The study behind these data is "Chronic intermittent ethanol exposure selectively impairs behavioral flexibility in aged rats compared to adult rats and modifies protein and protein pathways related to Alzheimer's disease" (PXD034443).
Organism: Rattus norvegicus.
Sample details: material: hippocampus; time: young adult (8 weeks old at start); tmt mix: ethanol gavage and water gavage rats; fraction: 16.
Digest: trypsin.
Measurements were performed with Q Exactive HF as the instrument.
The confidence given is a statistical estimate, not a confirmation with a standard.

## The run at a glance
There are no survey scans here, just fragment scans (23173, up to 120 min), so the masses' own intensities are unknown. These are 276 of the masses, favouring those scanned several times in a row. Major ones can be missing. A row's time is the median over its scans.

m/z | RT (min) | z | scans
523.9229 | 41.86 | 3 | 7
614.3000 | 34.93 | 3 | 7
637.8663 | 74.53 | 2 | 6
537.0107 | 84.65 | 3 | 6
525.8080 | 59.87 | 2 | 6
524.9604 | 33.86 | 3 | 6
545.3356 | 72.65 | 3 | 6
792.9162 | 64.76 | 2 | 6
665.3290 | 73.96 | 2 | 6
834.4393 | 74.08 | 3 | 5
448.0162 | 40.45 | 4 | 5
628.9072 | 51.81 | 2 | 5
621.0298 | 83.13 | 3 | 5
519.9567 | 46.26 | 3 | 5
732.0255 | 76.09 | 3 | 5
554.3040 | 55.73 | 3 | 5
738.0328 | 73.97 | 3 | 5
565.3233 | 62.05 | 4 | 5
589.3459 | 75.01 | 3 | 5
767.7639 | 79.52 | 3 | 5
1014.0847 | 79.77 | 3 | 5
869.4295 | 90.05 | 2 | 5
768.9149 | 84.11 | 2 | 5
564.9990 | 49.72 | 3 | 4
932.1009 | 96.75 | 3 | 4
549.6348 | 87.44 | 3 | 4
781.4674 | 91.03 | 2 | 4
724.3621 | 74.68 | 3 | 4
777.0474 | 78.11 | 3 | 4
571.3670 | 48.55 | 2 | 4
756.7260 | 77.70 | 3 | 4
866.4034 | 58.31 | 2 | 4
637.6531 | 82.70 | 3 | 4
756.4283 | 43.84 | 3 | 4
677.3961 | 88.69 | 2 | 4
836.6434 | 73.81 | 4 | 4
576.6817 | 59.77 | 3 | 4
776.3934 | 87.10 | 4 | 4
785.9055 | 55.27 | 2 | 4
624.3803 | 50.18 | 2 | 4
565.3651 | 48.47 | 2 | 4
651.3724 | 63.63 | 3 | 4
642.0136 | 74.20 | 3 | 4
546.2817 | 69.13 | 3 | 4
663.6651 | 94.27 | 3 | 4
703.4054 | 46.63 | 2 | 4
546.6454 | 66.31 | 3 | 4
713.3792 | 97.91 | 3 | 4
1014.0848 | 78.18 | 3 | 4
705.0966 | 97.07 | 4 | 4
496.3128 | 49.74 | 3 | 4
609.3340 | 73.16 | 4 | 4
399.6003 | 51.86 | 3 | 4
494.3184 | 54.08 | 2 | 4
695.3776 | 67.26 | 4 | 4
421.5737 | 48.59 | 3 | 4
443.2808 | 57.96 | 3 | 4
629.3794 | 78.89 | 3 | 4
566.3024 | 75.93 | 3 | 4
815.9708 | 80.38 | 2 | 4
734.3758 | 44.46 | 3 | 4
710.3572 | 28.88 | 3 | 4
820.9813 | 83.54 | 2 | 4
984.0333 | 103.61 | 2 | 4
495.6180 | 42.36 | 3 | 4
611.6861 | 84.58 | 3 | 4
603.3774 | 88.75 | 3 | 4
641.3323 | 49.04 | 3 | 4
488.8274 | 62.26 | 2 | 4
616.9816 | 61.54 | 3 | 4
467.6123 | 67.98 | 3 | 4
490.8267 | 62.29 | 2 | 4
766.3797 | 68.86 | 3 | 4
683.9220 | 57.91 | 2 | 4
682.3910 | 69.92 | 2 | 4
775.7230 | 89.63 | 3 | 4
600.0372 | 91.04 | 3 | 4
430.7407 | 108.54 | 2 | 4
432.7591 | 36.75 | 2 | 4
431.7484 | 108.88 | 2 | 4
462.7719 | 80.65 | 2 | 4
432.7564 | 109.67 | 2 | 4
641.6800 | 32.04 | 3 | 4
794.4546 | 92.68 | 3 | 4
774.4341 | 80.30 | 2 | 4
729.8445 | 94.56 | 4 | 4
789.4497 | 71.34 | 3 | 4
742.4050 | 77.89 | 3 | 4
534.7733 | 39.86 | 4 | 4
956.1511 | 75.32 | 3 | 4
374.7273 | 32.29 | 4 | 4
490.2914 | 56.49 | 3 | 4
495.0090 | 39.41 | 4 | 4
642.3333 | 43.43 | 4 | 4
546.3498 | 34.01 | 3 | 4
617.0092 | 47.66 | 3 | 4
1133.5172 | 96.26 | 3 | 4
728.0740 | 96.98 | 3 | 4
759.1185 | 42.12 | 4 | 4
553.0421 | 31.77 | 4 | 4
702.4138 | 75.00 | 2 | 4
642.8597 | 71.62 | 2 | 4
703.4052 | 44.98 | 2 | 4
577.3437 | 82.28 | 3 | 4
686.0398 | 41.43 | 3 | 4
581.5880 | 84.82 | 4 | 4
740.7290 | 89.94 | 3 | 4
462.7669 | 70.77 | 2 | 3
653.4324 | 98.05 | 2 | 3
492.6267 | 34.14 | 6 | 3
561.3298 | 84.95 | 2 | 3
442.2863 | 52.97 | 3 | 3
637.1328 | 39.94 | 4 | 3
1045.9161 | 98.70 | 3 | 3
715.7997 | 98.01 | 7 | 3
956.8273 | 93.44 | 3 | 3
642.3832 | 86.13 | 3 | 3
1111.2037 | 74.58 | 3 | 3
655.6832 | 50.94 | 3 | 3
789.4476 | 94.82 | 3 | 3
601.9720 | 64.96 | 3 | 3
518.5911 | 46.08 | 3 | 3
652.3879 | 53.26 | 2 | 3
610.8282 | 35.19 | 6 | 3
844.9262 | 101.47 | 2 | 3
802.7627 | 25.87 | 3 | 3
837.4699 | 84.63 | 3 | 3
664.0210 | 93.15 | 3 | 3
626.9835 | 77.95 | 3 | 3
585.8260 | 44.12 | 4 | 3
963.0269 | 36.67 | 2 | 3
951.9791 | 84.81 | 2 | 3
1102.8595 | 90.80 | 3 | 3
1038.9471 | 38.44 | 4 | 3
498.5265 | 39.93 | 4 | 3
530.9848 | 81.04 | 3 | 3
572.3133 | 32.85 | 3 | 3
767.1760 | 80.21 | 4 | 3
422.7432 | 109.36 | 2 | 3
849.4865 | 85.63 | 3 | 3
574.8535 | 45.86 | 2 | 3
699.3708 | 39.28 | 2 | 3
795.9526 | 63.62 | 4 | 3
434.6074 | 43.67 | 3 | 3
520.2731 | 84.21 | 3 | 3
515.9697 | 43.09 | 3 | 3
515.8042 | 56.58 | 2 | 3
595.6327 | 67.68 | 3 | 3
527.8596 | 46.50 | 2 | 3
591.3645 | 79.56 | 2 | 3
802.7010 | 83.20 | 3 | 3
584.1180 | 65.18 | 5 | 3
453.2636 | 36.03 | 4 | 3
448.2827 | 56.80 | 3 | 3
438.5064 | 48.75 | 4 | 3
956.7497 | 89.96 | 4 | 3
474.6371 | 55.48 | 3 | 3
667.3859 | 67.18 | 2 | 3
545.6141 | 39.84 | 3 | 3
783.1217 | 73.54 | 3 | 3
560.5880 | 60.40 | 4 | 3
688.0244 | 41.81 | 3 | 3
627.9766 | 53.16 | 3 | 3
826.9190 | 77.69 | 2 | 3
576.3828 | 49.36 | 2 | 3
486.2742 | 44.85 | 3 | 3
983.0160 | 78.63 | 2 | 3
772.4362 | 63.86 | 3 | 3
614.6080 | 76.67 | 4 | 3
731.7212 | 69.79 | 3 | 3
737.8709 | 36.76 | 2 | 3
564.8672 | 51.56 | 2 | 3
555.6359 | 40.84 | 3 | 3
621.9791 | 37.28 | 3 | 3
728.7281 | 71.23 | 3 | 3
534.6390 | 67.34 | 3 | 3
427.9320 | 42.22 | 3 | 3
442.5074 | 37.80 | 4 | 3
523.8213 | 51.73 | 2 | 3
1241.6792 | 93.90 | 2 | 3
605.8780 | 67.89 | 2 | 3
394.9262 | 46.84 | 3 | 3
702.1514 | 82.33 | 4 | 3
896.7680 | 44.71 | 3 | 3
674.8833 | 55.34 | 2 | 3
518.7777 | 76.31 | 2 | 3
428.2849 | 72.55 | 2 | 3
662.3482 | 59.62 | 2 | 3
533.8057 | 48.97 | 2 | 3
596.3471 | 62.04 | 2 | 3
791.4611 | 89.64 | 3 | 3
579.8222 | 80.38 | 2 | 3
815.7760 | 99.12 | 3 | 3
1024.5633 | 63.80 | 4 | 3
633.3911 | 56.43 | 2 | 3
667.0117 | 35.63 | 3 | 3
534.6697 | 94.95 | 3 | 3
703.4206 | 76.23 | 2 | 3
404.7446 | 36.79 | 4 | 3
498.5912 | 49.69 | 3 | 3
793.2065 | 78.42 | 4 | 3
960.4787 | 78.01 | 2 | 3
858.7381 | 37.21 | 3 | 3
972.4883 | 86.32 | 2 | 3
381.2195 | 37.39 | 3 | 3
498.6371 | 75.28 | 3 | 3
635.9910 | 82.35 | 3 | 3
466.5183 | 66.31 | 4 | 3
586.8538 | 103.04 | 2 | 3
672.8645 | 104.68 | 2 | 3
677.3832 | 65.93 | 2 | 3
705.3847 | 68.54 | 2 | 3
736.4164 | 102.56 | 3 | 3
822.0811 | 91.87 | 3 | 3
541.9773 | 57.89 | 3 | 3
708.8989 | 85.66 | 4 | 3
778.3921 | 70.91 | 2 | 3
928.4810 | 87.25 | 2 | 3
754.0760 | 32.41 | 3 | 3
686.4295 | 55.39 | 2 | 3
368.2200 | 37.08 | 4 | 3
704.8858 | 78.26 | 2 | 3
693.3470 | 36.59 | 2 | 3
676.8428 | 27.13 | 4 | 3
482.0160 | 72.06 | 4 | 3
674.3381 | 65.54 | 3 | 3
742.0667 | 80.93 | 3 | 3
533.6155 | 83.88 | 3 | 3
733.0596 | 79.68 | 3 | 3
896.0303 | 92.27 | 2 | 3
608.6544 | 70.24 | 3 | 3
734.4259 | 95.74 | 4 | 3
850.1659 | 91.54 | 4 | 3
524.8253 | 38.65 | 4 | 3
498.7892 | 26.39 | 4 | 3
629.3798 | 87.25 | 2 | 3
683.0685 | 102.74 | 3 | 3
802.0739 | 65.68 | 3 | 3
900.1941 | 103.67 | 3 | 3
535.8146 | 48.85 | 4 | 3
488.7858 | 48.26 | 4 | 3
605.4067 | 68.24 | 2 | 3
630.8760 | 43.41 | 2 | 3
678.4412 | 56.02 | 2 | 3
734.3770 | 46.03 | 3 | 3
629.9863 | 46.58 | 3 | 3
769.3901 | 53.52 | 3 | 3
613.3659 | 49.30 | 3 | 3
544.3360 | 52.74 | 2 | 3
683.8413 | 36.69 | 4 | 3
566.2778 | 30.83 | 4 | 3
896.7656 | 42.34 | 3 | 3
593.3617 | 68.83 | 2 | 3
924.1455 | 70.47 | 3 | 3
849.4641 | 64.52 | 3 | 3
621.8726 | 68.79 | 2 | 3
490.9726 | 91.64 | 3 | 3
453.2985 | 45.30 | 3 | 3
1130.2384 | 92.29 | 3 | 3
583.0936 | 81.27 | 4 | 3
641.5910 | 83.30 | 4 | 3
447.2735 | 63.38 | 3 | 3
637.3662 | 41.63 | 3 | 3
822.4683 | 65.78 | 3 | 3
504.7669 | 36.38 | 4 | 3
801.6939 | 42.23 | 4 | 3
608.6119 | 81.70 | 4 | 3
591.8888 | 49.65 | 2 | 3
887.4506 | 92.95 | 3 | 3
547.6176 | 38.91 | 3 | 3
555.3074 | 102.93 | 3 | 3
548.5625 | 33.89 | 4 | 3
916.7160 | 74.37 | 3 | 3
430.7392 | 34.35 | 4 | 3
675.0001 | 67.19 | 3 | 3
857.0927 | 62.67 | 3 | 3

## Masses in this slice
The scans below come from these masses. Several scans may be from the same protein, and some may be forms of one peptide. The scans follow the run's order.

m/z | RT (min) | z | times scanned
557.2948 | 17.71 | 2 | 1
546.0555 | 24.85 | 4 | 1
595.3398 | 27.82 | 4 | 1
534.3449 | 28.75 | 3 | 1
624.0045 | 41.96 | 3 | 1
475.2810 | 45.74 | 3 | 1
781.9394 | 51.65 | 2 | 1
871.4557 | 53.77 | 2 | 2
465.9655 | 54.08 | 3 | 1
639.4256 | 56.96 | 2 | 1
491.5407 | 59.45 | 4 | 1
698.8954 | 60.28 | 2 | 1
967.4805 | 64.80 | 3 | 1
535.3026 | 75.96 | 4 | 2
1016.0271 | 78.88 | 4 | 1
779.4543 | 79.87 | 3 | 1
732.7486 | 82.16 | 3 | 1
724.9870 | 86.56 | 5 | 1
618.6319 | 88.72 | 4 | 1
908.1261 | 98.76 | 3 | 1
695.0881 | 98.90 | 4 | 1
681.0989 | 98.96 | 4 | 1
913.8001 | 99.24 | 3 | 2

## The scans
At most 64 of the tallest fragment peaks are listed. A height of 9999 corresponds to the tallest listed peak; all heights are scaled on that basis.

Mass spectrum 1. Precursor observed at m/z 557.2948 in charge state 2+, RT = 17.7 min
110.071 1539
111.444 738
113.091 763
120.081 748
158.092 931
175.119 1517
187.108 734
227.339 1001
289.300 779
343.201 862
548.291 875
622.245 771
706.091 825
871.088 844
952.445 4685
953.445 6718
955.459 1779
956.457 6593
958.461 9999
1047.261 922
Peak identities: none
Candidate: no reliable match

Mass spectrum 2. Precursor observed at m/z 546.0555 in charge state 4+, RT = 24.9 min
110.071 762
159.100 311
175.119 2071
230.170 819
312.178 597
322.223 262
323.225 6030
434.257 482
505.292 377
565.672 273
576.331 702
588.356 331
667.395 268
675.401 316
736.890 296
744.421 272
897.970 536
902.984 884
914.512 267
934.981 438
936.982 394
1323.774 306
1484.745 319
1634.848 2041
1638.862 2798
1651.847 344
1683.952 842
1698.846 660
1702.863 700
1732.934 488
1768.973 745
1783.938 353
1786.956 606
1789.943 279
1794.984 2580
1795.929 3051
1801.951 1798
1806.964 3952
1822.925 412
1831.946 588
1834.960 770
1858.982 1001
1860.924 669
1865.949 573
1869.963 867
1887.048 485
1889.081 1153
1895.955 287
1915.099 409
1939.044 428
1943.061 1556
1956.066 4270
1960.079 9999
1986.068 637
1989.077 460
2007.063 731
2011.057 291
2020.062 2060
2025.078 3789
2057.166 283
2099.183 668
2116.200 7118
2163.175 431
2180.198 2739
Peak identities: none
Candidate: unknown

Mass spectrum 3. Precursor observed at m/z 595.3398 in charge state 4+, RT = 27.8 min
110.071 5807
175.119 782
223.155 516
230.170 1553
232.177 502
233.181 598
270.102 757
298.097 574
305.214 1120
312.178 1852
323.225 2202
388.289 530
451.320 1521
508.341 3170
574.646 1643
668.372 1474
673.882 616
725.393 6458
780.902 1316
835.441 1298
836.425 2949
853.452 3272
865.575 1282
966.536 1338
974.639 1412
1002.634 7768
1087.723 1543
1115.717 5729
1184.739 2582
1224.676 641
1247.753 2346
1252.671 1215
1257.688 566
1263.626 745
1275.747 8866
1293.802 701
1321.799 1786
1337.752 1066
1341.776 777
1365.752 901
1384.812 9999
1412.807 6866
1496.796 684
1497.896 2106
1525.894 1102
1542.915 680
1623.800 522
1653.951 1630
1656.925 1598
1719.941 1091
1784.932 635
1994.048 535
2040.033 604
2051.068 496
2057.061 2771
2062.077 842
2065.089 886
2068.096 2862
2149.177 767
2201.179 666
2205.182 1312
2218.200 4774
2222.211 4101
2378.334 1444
Peak identities:
- a6, 1384.81
- b5, 1275.75
- b3, 1002.63
- b6, 1412.81
- y4, 725.39
- immonium H, 110.07
- b4, 1115.72
- y5, 853.45
- y2, 508.34
- y5-NH3, 836.43
- a5, 1247.75
- a7, 1497.90
- b8, 1653.95
- a4, 1087.72
- y1, 451.32
- y3, 668.37
- parent, 2378.33
- a3, 974.64
- y6, 966.54
- b2, 865.58
- whole tag, 305.21
- b7, 1525.89
- int C[+57.0215]H-CO, 270.10
- y8, 1263.63
- int C[+57.0215]H, 298.10
Candidate: [+304.2071]-K[+304.2071]QHIC[+57.0215]HIQGC[+57.0215]GK[+304.2071]
Certainty: near certain

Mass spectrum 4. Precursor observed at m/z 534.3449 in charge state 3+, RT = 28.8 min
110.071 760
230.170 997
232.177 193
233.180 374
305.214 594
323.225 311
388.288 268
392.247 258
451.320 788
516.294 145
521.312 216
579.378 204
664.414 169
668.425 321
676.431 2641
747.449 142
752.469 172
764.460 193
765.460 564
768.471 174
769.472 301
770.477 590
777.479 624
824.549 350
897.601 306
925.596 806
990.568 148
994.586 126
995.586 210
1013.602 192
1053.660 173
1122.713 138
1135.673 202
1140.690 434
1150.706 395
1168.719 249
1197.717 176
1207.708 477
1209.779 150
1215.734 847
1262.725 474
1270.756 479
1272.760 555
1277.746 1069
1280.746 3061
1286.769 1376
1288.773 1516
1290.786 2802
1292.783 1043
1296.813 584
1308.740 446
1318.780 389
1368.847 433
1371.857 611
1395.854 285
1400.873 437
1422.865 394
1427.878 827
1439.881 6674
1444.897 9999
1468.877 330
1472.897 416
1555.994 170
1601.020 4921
Peak identities:
- parent, 1601.02
- y4, 676.43
- b3, 925.60
- y1, 451.32
- y5, 777.48
- whole tag, 305.21
- b6, 1150.71
- b2, 824.55
- a3, 897.60
- b1, 392.25
- y3, 579.38
- y6, 1209.78
- a6, 1122.71
Candidate: [+304.2071]-SK[+304.2071]TPGAK[+304.2071]
Certainty: very likely

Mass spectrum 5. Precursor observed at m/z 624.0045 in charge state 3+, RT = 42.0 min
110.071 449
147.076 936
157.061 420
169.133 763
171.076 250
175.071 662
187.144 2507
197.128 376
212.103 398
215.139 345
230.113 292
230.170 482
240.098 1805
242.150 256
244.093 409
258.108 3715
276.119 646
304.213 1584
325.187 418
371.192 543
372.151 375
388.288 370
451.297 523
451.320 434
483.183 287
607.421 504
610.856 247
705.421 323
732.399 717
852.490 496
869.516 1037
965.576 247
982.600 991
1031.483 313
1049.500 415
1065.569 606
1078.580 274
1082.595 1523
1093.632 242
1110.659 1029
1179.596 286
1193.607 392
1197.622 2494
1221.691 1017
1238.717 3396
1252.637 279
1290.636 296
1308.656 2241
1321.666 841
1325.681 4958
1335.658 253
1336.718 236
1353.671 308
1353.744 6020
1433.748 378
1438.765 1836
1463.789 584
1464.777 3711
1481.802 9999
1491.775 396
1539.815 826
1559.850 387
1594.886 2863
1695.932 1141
Peak identities:
- y9, 1481.80
- y8, 1353.74
- b3-H2O, 258.11
- y9-NH3, 1464.78
- y7, 1238.72
- y10, 1594.89
- int TI-CO, 187.14
- y2++, 304.21
- y11, 1695.93
- y4, 869.52
- y6, 1110.66
- y7-NH3, 1221.69
- y5, 982.60
- a2, 147.08
- y9-H2O++, 732.40
- b2, 175.07
- b3, 276.12
- y9-H2O, 1463.79
- b4-H2O, 371.19
- y2, 607.42
- y4-NH3, 852.49
- y1, 451.32
- b2-H2O, 157.06
- int QD, 244.09
- int TI-H2O, 197.13
- int QDQ, 372.15
- int TI, 215.14
- y3-NH3, 705.42
- int IQ, 242.15
- y5-NH3, 965.58
- y7-H2O++, 610.86
- y6-NH3, 1093.63
- y8-NH3, 1336.72
Candidate: SSTIQDQQLFDRK[+304.2071]
Certainty: near certain

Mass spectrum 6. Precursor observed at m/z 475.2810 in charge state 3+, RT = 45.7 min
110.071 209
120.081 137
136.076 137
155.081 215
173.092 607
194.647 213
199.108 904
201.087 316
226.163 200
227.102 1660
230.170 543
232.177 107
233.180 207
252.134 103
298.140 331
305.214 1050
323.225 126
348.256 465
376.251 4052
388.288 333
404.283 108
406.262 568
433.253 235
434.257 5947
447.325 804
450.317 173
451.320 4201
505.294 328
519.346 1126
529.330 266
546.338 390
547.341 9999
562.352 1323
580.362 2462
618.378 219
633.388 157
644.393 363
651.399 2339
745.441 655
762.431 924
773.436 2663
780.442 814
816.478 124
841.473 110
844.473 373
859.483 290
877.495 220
Peak identities:
- b2, 547.34
- b1, 434.26
- y1, 451.32
- b4, 773.44
- y2, 580.36
- y3, 651.40
- int PE, 227.10
- y2-H2O, 562.35
- a2, 519.35
- whole tag, 305.21
- y4-H2O, 762.43
- int PE-CO, 199.11
- y4, 780.44
- a4, 745.44
- int EA-CO, 173.09
- a1, 406.26
- b5, 844.47
- b3, 644.39
- int PEA, 298.14
- int EA, 201.09
- y5-H2O, 859.48
- b2-H2O, 529.33
- y5, 877.50
- y1++, 226.16
- y3-H2O, 633.39
- a5, 816.48
Candidate: [+304.2071]-ELPEAEK[+304.2071]
Certainty: near certain

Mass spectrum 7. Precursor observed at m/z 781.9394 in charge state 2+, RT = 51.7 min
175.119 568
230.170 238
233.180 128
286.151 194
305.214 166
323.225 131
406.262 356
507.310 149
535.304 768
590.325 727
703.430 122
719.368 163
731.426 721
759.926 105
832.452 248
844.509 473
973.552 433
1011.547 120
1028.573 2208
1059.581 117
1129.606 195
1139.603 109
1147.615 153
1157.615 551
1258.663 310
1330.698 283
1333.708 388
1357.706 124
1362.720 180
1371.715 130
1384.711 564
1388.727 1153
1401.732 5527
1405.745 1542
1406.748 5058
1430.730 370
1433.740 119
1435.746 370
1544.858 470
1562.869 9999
Peak identities:
- parent, 1562.87
- y9, 1028.57
- b2, 535.30
- y5, 590.33
- b4, 731.43
- y1, 175.12
- y10, 1157.62
- b5, 844.51
- b6, 973.55
- b1, 406.26
- y7, 832.45
- b8-H2O, 1129.61
- y2-NH3, 286.15
- whole tag, 305.21
- y6, 719.37
- b8, 1147.62
- a2, 507.31
- a4, 703.43
- y9-NH3, 1011.55
- y10-H2O, 1139.60
Candidate: [+304.2071]-TEPVLESSLQR
Certainty: near certain

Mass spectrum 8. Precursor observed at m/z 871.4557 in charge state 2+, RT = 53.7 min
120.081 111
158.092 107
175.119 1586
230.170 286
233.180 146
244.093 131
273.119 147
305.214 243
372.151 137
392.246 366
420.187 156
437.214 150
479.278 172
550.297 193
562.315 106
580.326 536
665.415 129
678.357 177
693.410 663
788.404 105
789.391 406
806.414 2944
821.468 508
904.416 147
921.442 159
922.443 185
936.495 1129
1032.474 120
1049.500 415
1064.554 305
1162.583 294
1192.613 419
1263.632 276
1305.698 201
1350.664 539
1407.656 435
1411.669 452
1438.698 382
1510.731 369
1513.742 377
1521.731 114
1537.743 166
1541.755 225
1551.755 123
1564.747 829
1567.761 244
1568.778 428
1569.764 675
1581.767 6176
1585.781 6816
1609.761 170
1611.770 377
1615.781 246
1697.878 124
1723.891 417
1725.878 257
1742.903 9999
Peak identities:
- y6, 806.41
- y1, 175.12
- b6, 936.50
- b4, 693.41
- y11, 1350.66
- b3, 580.33
- b5, 821.47
- b8, 1192.61
- y8, 1049.50
- y6-NH3, 789.39
- b1, 392.25
- b7, 1064.55
- y9, 1162.58
- y10, 1263.63
- whole tag, 305.21
- b9, 1305.70
- y4, 550.30
- y7 isotope, 922.44
- y5, 678.36
- b2, 479.28
- y7, 921.44
- y3-NH3, 420.19
- y3, 437.21
- y7-NH3, 904.42
- y2-NH3, 273.12
- int QDQ, 372.15
- a4, 665.42
- y8-NH3, 1032.47
- immonium F, 120.08
- y1-NH3, 158.09
- b3-H2O, 562.32
- y6-H2O, 788.40
Candidate: [+304.2071]-SSTIQDQQLFDR
Certainty: near certain

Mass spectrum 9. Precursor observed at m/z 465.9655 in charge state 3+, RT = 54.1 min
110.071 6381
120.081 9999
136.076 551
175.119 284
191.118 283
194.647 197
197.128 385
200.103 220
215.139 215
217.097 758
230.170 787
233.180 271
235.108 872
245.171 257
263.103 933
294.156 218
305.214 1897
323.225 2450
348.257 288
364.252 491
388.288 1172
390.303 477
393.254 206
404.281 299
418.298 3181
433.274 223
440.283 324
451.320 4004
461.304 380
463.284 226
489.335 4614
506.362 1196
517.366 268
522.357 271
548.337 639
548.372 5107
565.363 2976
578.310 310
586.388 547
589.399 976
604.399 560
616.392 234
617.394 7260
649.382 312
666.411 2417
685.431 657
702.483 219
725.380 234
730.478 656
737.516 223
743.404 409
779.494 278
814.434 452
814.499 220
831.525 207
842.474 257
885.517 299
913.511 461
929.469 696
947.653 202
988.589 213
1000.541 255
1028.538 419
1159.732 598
Peak identities:
- b3, 617.39
- b2, 489.34
- y1, 451.32
- b1, 418.30
- y2, 565.36
- y3, 666.41
- whole tag, 305.21
- a3, 589.40
- b4, 730.48
- y2-NH3, 548.34
- a1, 390.30
- y3-NH3, 649.38
- y4, 779.49
- b5-NH3, 814.50
- a4, 702.48
- b5, 831.53
Candidate: [+304.2071]-LAQITNK[+304.2071]
Certainty: near certain

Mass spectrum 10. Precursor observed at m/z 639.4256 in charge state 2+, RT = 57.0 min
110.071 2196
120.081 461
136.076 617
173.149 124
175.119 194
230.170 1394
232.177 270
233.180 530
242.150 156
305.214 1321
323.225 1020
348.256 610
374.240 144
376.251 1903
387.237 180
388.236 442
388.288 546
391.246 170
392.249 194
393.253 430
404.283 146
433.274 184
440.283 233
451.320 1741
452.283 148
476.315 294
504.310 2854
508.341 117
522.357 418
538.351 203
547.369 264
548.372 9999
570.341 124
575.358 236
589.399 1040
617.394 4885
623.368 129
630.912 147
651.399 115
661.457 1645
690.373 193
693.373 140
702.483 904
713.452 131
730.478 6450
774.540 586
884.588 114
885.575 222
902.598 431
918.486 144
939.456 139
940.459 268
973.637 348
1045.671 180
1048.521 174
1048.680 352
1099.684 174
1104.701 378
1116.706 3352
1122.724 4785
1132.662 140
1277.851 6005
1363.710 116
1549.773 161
Peak identities:
- y2, 548.37
- b5, 730.48
- parent, 1277.85
- b1, 376.25
- y1, 451.32
- whole tag, 305.21
- a5, 702.48
- a1, 348.26
- y6, 902.60
- y6-NH3, 885.58
- parent-NH3++, 630.91
Candidate: [+304.2071]-AALVAPK[+304.2071]
Certainty: likely

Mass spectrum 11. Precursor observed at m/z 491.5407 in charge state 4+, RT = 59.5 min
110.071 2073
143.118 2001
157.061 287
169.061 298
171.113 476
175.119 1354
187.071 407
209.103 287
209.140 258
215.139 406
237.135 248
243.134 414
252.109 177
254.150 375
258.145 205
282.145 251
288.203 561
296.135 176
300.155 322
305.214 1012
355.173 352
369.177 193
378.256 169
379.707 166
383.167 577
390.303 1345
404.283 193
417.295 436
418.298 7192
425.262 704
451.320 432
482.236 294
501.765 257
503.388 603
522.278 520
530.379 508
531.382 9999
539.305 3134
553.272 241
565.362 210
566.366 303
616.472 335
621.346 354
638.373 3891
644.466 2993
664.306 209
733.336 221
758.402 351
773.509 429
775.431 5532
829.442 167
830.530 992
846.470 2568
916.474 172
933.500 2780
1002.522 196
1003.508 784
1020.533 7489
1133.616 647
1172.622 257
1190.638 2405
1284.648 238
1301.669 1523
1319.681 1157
Peak identities:
- b2, 531.38
- y9, 1020.53
- b1, 418.30
- y6, 775.43
- y5, 638.37
- y4, 539.31
- b3, 644.47
- y8, 933.50
- y7, 846.47
- y11, 1190.64
- immonium H, 110.07
- int GI-CO, 143.12
- y12-H2O, 1301.67
- y1, 175.12
- a1, 390.30
- y12, 1319.68
- whole tag, 305.21
- b5, 830.53
- y9-NH3, 1003.51
- y3, 425.26
- y10, 1133.62
- a2, 503.39
- int SSAH, 383.17
- y2, 288.20
- y4-NH3, 522.28
- int GI, 171.11
- b4, 773.51
- int LE, 243.13
- int EG, 187.07
- int LE-CO, 215.14
- y5-NH3, 621.35
- y6-NH3, 758.40
- a3, 616.47
- int LEG, 300.16
- int EG-H2O, 169.06
- int AH, 209.10
- int HV-CO, 209.14
- y9-H2O++, 501.77
- y11-H2O, 1172.62
- int LEG-H2O, 282.15
- int HV, 237.14
- int GIS, 258.15
- y9-H2O, 1002.52
- int NH, 252.11
- int SAH, 296.14
- y8-NH3, 916.47
- y7-NH3, 829.44
- y6-NH3++, 379.71
Candidate: [+304.2071]-LLLEGISSAHVNHLR
Certainty: near certain

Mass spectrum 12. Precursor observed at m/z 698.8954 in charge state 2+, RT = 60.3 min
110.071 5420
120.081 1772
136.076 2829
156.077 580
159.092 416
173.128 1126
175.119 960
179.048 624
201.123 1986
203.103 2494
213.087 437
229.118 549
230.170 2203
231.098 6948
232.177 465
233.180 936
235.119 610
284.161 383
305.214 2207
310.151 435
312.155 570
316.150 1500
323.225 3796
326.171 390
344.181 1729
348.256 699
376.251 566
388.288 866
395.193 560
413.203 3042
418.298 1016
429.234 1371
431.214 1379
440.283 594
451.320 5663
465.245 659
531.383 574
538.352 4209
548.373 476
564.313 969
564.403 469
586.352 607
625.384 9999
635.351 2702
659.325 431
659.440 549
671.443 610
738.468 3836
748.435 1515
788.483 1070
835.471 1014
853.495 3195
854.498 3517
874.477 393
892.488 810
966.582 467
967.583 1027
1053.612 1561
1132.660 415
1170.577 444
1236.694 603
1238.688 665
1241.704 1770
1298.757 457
Peak identities:
- y3, 625.38
- b2, 231.10
- y1, 451.32
- y2, 538.35
- y4, 738.47
- y5, 853.50
- b4-H2O, 413.20
- a2, 203.10
- whole tag, 305.21
- int LS, 201.12
- b3, 344.18
- y7, 1053.61
- int SID, 316.15
- b4, 431.21
- int LSID, 429.23
- int LS-CO, 173.13
- int ID, 229.12
- y6, 966.58
- b2-H2O, 213.09
- b6, 659.33
- b3-H2O, 326.17
Candidate: TELSIDISSK[+304.2071]
Certainty: near certain

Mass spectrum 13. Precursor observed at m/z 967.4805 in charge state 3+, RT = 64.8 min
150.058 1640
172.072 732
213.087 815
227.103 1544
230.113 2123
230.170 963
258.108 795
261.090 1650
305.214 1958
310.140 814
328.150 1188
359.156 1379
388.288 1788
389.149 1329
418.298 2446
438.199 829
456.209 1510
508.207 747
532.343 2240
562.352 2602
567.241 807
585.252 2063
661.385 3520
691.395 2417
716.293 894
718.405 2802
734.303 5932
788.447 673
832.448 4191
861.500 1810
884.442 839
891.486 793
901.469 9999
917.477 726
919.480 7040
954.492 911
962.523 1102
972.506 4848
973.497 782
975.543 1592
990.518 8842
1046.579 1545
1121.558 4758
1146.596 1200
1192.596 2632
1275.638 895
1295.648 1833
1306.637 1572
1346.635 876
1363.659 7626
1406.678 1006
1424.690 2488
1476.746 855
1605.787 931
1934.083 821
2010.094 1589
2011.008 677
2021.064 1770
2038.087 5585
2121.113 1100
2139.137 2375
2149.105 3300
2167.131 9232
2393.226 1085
Peak identities:
- b6-H2O, 901.47
- b15, 2167.13
- b7, 990.52
- b11, 1363.66
- b6, 919.48
- y6, 734.30
- b14, 2038.09
- b7-H2O, 972.51
- b8, 1121.56
- b5, 832.45
- b3, 661.39
- b15-H2O, 2149.11
- b4, 718.41
- b9, 1192.60
- int EK[+304.2071], 562.35
- y9, 1424.69
- b1, 418.30
- int EK[+304.2071]E, 691.40
- a15, 2139.14
- b2, 532.34
- int TQ, 230.11
- int PETQE, 585.25
- whole tag, 305.21
- y8, 1295.65
- b14-NH3, 2021.06
- y2-H2O, 261.09
- y1, 150.06
- a14, 2010.09
- b10, 1306.64
- int EP, 227.10
- int PETQ, 456.21
- int ETQ, 359.16
- y3-H2O, 389.15
- int PET, 328.15
- a7, 962.52
- b17, 2393.23
- y9-H2O, 1406.68
- b13, 1605.79
- y6-H2O, 716.29
- b11-NH3, 1346.64
- b12, 1476.75
- int PET-H2O, 310.14
- int QE, 258.11
- a6, 891.49
- b7-NH3, 973.50
- y4, 508.21
- int GN, 172.07
- int EK[+304.2071]EP, 788.45
Candidate: [+304.2071]-LNEGNSAMANGIEK[+304.2071]EPETQEM
Certainty: near certain

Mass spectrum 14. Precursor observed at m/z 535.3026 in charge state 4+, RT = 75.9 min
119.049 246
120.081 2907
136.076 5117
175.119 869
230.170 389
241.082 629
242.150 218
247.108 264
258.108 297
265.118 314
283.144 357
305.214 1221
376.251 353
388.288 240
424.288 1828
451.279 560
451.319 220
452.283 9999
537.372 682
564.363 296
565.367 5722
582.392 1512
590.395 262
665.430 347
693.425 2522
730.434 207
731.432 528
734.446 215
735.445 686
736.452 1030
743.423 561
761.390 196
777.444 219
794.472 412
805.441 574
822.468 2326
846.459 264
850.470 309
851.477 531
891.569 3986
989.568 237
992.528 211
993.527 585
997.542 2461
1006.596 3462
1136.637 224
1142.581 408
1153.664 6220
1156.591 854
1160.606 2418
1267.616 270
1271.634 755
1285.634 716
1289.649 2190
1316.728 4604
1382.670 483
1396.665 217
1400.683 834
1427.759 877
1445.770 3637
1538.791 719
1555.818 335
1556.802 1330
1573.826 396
Peak identities:
- b1, 452.28
- y7, 1153.66
- b2, 565.37
- immonium Y, 136.08
- y8, 1316.73
- y5, 891.57
- y9, 1445.77
- y6, 1006.60
- immonium F, 120.08
- b3, 693.43
- b4, 822.47
- a1, 424.29
- y10-NH3, 1556.80
- whole tag, 305.21
- y9-H2O, 1427.76
- y1, 175.12
- b9-H2O, 1400.68
- a2, 537.37
- b4-NH3, 805.44
- a4, 794.47
- y10, 1573.83
- a3, 665.43
- y10-H2O, 1555.82
- int QE, 258.11
- y2-NH3, 590.40
- y6-NH3, 989.57
- y7-NH3, 1136.64
- int LQ, 242.15
Candidate: [+304.2071]-FLQEYFDGNLK[+304.2071]R
Certainty: near certain

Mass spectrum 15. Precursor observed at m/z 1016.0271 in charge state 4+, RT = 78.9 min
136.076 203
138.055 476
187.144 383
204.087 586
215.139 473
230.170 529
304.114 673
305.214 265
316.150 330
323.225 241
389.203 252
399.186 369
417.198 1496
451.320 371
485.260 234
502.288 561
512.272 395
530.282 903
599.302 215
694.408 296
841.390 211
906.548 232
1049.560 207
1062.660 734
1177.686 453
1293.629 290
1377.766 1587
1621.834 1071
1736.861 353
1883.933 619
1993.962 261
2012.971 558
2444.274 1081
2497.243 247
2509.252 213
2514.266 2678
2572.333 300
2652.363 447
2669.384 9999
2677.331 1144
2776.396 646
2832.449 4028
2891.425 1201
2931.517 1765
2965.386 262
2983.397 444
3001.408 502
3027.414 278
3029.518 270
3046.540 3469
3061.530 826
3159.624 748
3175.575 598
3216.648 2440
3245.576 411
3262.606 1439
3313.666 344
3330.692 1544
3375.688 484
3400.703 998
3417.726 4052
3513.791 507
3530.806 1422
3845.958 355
Peak identities:
- y9, 1377.77
- b4, 417.20
- y11, 1621.83
- y24-H2O, 3400.70
- b5, 530.28
- y6, 1062.66
- int TSD, 304.11
- y13, 1883.93
- a5, 502.29
- y14, 2012.97
- y25-H2O, 3513.79
- b2, 215.14
- y7, 1177.69
- y17-H2O, 2652.36
- b5-H2O, 512.27
- a2, 187.14
- y1, 451.32
- b4-H2O, 399.19
- y12, 1736.86
- y23-H2O, 3313.67
- int SDL, 316.15
- y3, 694.41
- y20-H2O, 3029.52
- whole tag, 305.21
- a4, 389.20
- int PQK[+304.2071]EFD, 1049.56
- immonium Y, 136.08
Candidate: ITSDLLSNGIDVYPQK[+304.2071]EFDEDAEDRLVNEK[+304.2071]
Certainty: very likely

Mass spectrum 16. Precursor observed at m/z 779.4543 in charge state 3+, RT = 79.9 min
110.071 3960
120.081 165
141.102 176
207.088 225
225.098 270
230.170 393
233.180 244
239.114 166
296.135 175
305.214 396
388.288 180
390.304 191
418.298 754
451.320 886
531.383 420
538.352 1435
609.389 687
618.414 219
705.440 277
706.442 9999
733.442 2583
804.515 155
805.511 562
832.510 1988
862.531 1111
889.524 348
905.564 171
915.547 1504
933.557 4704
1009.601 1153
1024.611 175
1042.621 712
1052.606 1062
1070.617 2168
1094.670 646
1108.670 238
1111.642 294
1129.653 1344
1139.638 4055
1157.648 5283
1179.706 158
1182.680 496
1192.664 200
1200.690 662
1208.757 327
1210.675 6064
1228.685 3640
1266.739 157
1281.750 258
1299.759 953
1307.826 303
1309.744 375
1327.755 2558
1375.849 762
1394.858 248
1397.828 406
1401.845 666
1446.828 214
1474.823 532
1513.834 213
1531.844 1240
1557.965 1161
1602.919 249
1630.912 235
Peak identities:
- y4, 706.44
- b9-H2O, 1210.68
- b8, 1157.65
- b6, 933.56
- b8-H2O, 1139.64
- immonium H, 110.07
- b9, 1228.69
- b4, 733.44
- b10, 1327.76
- b7, 1070.62
- b5, 832.51
- b6-H2O, 915.55
- y2, 538.35
- a8, 1129.65
- b12, 1531.84
- y7, 1009.60
- y6, 862.53
- b7-H2O, 1052.61
- a10, 1299.76
- y1, 451.32
- b1, 418.30
- a7, 1042.62
- y3, 609.39
- a9, 1200.69
- y5, 805.51
- b11, 1474.82
- b2, 531.38
- whole tag, 305.21
- b10-H2O, 1309.74
- int HS, 225.10
- a13, 1602.92
- y8, 1108.67
- b13, 1630.91
- int HS-H2O, 207.09
- b3, 618.41
- a11, 1446.83
- b12-H2O, 1513.83
- a1, 390.30
- int HSA, 296.14
- a6, 905.56
- int TH, 239.11
- immonium F, 120.08
- y9, 1179.71
- y10, 1266.74
- a5, 804.52
Candidate: [+304.2071]-ILSDVTHSAVFGVPASK[+304.2071]
Certainty: near certain

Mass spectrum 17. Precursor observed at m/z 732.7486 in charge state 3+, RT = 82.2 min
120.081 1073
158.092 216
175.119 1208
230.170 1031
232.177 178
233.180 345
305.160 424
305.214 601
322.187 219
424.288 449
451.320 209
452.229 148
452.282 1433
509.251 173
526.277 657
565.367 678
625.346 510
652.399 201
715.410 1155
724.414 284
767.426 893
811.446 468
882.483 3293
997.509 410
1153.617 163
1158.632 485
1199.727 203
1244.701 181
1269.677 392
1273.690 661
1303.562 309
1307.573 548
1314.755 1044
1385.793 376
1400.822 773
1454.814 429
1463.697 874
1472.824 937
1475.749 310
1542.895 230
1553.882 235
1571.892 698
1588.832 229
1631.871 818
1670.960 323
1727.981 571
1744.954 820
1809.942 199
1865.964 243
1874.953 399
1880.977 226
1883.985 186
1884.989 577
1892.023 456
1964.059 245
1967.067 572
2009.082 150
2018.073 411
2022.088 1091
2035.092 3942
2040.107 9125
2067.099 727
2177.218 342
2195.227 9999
Peak identities:
- y8, 882.48
- b1, 452.28
- y1, 175.12
- y10++, 715.41
- immonium F, 120.08
- b6, 1314.76
- b8, 1472.82
- b4, 767.43
- y13, 1744.95
- y12, 1631.87
- b9, 1571.89
- b2, 565.37
- y4, 526.28
- whole tag, 305.21
- b11, 1727.98
- y5, 625.35
- y7, 811.45
- a1, 424.29
- b8-H2O, 1454.81
- y2-NH3, 305.16
- y9, 997.51
- b7, 1385.79
- b10, 1670.96
- y6, 724.41
- b9-H2O, 1553.88
- y2, 322.19
- y1-NH3, 158.09
- b5, 1199.73
- b3, 652.40
- y4-NH3, 509.25
- y3-NH3, 452.23
Candidate: [+304.2071]-FISDK[+304.2071]DASVVGFFR
Certainty: near certain

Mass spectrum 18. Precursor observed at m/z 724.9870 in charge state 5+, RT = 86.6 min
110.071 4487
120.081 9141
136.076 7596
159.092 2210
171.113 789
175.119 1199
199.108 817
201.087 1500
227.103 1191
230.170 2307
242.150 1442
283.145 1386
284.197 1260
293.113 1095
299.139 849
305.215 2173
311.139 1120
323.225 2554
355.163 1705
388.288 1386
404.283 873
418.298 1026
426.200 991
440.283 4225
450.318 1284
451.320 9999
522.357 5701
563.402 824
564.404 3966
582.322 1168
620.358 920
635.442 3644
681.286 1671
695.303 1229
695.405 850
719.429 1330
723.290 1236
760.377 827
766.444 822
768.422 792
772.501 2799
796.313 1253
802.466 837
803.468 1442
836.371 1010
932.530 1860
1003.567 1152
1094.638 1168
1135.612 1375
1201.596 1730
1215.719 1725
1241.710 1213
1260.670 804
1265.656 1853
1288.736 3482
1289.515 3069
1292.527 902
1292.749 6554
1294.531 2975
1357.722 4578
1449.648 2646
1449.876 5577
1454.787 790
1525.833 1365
Peak identities:
- y1, 451.32
- immonium F, 120.08
- immonium Y, 136.08
- y2, 522.36
- y9, 1357.72
- immonium H, 110.07
- y3, 635.44
- y4, 772.50
- whole tag, 305.22
- y5, 932.53
- int PEQ, 355.16
- int GLA, 242.15
- int PEQAC[+57.0215]H, 723.29
- y6, 1003.57
- b1, 418.30
- int APEQ, 426.20
- y8, 1260.67
Candidate: [+304.2071]-LGLALNYSVFYYEIQNAPEQAC[+57.0215]HLAK[+304.2071]
Certainty: very likely

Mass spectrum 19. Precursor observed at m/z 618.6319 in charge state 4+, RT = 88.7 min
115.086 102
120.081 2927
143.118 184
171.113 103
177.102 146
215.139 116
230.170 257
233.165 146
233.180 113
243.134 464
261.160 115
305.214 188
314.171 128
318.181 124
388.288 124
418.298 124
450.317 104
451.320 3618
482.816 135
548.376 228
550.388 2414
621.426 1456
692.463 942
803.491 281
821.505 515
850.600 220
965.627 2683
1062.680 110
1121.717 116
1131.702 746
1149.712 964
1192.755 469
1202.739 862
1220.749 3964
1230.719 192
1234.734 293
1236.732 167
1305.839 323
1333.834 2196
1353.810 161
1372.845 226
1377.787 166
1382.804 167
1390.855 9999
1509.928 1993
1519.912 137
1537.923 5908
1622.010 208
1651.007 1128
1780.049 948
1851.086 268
Peak identities:
- b8, 1390.86
- b9, 1537.92
- b6, 1220.75
- y1, 451.32
- immonium F, 120.08
- b3, 965.63
- y2, 550.39
- b7, 1333.83
- a9, 1509.93
- y3, 621.43
- b10, 1651.01
- b5, 1149.71
- b11, 1780.05
- y4, 692.46
- b6-H2O, 1202.74
- b5-H2O, 1131.70
- y5, 821.51
- a6, 1192.76
- int LE, 243.13
- a7, 1305.84
- y9-NH3, 1234.73
- y5-H2O, 803.49
- b12, 1851.09
- b8-H2O, 1372.85
- b2, 850.60
- whole tag, 305.21
- int LG-CO, 143.12
- int FL-CO, 233.17
- b9-H2O, 1519.91
- int LEA, 314.17
- b1, 418.30
- int LGF, 318.18
- int LE-CO, 215.14
- a5, 1121.72
- int FL, 261.16
- b4, 1062.68
- int LG, 171.11
Candidate: [+304.2071]-LK[+304.2071]DPSALGFLEAAVK[+304.2071]
Certainty: near certain

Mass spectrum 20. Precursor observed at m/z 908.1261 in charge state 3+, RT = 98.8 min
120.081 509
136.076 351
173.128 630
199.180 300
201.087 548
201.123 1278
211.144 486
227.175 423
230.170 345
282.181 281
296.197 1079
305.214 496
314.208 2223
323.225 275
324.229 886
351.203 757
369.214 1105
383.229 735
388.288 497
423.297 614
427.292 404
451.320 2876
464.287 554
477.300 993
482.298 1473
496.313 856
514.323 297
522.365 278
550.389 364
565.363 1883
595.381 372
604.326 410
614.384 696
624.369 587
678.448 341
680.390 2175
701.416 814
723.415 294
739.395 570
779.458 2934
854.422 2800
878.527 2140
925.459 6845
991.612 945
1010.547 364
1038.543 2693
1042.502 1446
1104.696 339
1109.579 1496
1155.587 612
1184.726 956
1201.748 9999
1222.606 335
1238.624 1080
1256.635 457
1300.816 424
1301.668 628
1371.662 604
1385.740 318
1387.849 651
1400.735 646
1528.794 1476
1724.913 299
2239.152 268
Peak identities:
- b6, 925.46
- y1, 451.32
- b5, 854.42
- b7, 1038.54
- b8, 1109.58
- y6, 1042.50
- b9, 1238.62
- b2, 477.30
- y3, 701.42
- y2, 614.38
- y7, 1155.59
- y9, 1371.66
- b3, 624.37
- b4, 739.40
- immonium F, 120.08
- whole tag, 305.21
- y8, 1256.64
- a7, 1010.55
- immonium Y, 136.08
Candidate: [+304.2071]-TAFDDAIAELDTLN[-17.0265]EDSYK[+304.2071]
Certainty: likely

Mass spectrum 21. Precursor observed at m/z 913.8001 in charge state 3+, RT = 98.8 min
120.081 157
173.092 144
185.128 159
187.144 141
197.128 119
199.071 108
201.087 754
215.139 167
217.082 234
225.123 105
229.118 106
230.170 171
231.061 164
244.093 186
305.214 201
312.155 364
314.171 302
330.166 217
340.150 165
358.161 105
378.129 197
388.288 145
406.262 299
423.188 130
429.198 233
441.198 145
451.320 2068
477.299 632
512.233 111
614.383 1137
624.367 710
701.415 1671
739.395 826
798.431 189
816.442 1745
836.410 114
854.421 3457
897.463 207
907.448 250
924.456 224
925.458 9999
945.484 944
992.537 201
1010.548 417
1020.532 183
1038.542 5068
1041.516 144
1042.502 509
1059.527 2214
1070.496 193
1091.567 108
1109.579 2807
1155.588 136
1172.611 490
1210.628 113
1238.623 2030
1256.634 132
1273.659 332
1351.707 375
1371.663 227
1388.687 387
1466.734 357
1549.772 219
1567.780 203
Peak identities:
- b6, 925.46
- b7, 1038.54
- b5, 854.42
- b8, 1109.58
- y6, 1059.53
- y1, 451.32
- b9, 1238.62
- y4, 816.44
- y3, 701.42
- y2, 614.38
- y5, 945.48
- b4, 739.40
- int AE, 201.09
- b3, 624.37
- b2, 477.30
- y6-NH3, 1042.50
- y7, 1172.61
- a7, 1010.55
- y9, 1388.69
- b10, 1351.71
- int LDT-H2O, 312.16
- b11, 1466.73
- y8, 1273.66
- int IAE, 314.17
- b1, 406.26
- b6-H2O, 907.45
- int DT, 217.08
- int AELD, 429.20
- y9-NH3, 1371.66
- b12-H2O, 1549.77
- int LDT, 330.17
- a6, 897.46
- b12, 1567.78
- whole tag, 305.21
- int FDD, 378.13
- y4-H2O, 798.43
- int NE, 244.09
- b7-H2O, 1020.53
- int TL, 215.14
- int ELD-H2O, 340.15
- int DD, 231.06
- int AI, 185.13
- immonium F, 120.08
- y6-H2O, 1041.52
- int AE-CO, 173.09
- int TL-CO, 187.14
- y7-NH3, 1155.59
- y8-NH3, 1256.63
- int TL-H2O, 197.13
- b5-H2O, 836.41
- a9, 1210.63
- int DT-H2O, 199.07
- b8-H2O, 1091.57
- int LD, 229.12
- int ELD, 358.16
Candidate: [+304.2071]-TAFDDAIAELDTLNEDSYK[+304.2071]
Certainty: near certain

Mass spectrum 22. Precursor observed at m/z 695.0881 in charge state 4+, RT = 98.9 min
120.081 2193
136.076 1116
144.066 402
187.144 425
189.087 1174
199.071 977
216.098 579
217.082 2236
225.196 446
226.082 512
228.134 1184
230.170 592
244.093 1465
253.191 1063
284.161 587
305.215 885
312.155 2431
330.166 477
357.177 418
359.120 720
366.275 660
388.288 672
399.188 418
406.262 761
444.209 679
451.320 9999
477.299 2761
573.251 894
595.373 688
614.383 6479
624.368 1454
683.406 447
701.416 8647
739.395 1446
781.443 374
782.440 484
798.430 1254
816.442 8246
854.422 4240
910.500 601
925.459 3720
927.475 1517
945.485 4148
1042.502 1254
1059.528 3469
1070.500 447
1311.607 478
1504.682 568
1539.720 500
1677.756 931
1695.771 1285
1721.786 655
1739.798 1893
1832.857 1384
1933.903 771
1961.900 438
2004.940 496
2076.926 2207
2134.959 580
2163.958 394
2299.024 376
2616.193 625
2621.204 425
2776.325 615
Against scan 21, this peptide measures about 37.94 Da heavier. Shared peaks include that scan's b5, b6, y1, y2, y3, y4, y5 and y6. Moved by the same mass: scan 21's b11 to 1504.68.
Peak identities:
- y1, 451.32
- y3, 701.42
- y4, 816.44
- y2, 614.38
- b5, 854.42
- y5, 945.49
- b6, 925.46
- y6, 1059.53
- b2, 477.30
- b16, 2076.93
- immonium F, 120.08
- y12, 1739.80
- y5-H2O, 927.48
- int NE, 244.09
- b3, 624.37
- b4, 739.40
- b14, 1832.86
- y4-H2O, 798.43
- y6-NH3, 1042.50
- int LN, 228.13
- immonium Y, 136.08
- whole tag, 305.22
- a15, 1933.90
- b1, 406.26
- int NED, 359.12
- y12-H2O, 1721.79
- int NE-CO, 216.10
- b11, 1504.68
- int NE-H2O, 226.08
- y10, 1539.72
- y3-H2O, 683.41
- b15, 1961.90
- int LNE, 357.18
- b17, 2163.96
Candidate: [+304.2071]-TAFDDAIAELDTLNEDSYK[+304.2071] with a calcium ion in place of two protons (+37.947 Da) (unlocalised)
Certainty: very likely

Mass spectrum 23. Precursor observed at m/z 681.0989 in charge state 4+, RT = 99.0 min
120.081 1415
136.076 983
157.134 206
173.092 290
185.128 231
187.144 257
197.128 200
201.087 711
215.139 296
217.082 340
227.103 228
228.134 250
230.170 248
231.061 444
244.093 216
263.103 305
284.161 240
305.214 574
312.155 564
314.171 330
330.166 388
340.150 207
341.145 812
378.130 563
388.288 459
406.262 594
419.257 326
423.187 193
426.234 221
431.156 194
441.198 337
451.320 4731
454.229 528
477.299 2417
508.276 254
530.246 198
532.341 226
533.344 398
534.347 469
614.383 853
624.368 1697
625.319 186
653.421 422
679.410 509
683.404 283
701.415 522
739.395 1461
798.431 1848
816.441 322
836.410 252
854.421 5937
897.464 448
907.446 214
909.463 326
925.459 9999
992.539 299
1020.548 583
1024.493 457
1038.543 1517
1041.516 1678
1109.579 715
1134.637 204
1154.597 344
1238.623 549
Peak identities:
- b6, 925.46
- b5, 854.42
- y1, 451.32
- b2, 477.30
- y4, 798.43
- b3, 624.37
- y6, 1041.52
- b7, 1038.54
- b4, 739.40
- immonium F, 120.08
- immonium Y, 136.08
- y2, 614.38
- b8, 1109.58
- int AE, 201.09
- b1, 406.26
- whole tag, 305.21
- int LDT-H2O, 312.16
- int FDD, 378.13
- b9, 1238.62
- y3, 701.42
- y6-NH3, 1024.49
- a6, 897.46
- int DD, 231.06
- int LDT, 330.17
- y7, 1154.60
- int DT, 217.08
- int IAE, 314.17
- y5-H2O, 909.46
- int FD, 263.10
- int TL, 215.14
- int AE-CO, 173.09
- y3-H2O, 683.40
- int TL-CO, 187.14
- b5-H2O, 836.41
- int LN, 228.13
- int AI, 185.13
- int NE, 244.09
- b6-H2O, 907.45
- int AI-CO, 157.13
- int TL-H2O, 197.13
Candidate: [+304.2071]-TAFDDAIAELDTLNED[-18.0106]SYK[+304.2071]
Certainty: toss-up
Other contenders: [+304.2071]-TAFDDAIAELDTLNE[-18.0106]DSYK[+304.2071] - long shot; [+304.2071]-TAFDDAIAELDTLNEDS[-18.0106]YK[+304.2071] - long shot
The peaks do not settle the modification site.

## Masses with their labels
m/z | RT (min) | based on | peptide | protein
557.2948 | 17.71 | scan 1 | not assigned | -
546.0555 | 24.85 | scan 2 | not assigned | -
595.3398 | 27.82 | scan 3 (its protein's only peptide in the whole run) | [+304.2071]-K[+304.2071]QHIC[+57.0215]HIQGC[+57.0215]GK[+304.2071] | Sp1 (rests on one peptide)
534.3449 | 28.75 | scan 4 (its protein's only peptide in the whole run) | [+304.2071]-SK[+304.2071]TPGAK[+304.2071] | Cyp17a1 (rests on one peptide)
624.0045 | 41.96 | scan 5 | SSTIQDQQLFDRK[+304.2071] | Wasf1
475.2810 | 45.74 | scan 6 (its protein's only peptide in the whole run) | [+304.2071]-ELPEAEK[+304.2071] | Tfam (rests on one peptide)
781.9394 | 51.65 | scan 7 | [+304.2071]-TEPVLESSLQR | Tnik
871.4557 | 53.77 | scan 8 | [+304.2071]-SSTIQDQQLFDR | Wasf1
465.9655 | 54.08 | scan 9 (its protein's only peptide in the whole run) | [+304.2071]-LAQITNK[+304.2071] | Ift52 (rests on one peptide)
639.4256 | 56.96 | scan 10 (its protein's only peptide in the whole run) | [+304.2071]-AALVAPK[+304.2071] (uncertain) | Uncharacterized protein (A0A8I6GEF2), if the peptide is right (rests on one peptide)
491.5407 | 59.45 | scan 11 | [+304.2071]-LLLEGISSAHVNHLR | Sh3glb2
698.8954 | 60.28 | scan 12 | TELSIDISSK[+304.2071] | Sept9
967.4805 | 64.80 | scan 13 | [+304.2071]-LNEGNSAMANGIEK[+304.2071]EPETQEM | Sept9
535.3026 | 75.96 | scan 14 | [+304.2071]-FLQEYFDGNLK[+304.2071]R | Pdia3
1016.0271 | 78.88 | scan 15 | ITSDLLSNGIDVYPQK[+304.2071]EFDEDAEDRLVNEK[+304.2071] | Sept9
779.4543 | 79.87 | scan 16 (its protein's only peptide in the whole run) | [+304.2071]-ILSDVTHSAVFGVPASK[+304.2071] | Aak1 (rests on one peptide)
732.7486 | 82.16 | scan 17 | [+304.2071]-FISDK[+304.2071]DASVVGFFR | Pdia3
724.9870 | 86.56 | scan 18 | [+304.2071]-LGLALNYSVFYYEIQNAPEQAC[+57.0215]HLAK[+304.2071] | Ywhag
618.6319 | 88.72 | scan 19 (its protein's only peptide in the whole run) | [+304.2071]-LK[+304.2071]DPSALGFLEAAVK[+304.2071] | Syt6 (rests on one peptide)
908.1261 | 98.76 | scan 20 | [+304.2071]-TAFDDAIAELDTLN[-17.0265]EDSYK[+304.2071] (uncertain) | Ywhag, if the peptide is right
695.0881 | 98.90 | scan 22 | [+304.2071]-TAFDDAIAELDTLNEDSYK[+304.2071] + a calcium ion in place of two protons (+37.947 Da) (site open) | Ywhag
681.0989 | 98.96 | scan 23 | [+304.2071]-TAFDDAIAELDTLNED[-18.0106]SYK[+304.2071] (site uncertain) | Ywhag
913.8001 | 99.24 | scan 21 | [+304.2071]-TAFDDAIAELDTLNEDSYK[+304.2071] | Ywhag

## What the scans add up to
- Scans 5 and 8: 2 peptides of Actin-binding protein WASF1 (Wasf1, Q5BJU7). These scans cover residues 103-115 of its 559 residues.
- Scans 12, 13 and 15: 3 peptides of Septin-9 (Sept9, B2GVB4). These scans cover residues 75-84, 426-455 and 530-550 of its 550 residues.
- Scans 14 and 17: 2 peptides of Protein disulfide-isomerase A3 (Pdia3, P11598). These scans cover residues 148-161 and 352-363 of its 505 residues.
- Scans 18, 21, 22 and 23: 2 peptides of 14-3-3 protein gamma (Ywhag, P61983). These scans cover residues 173-217 of its 247 residues. Scan 20 may belong here too.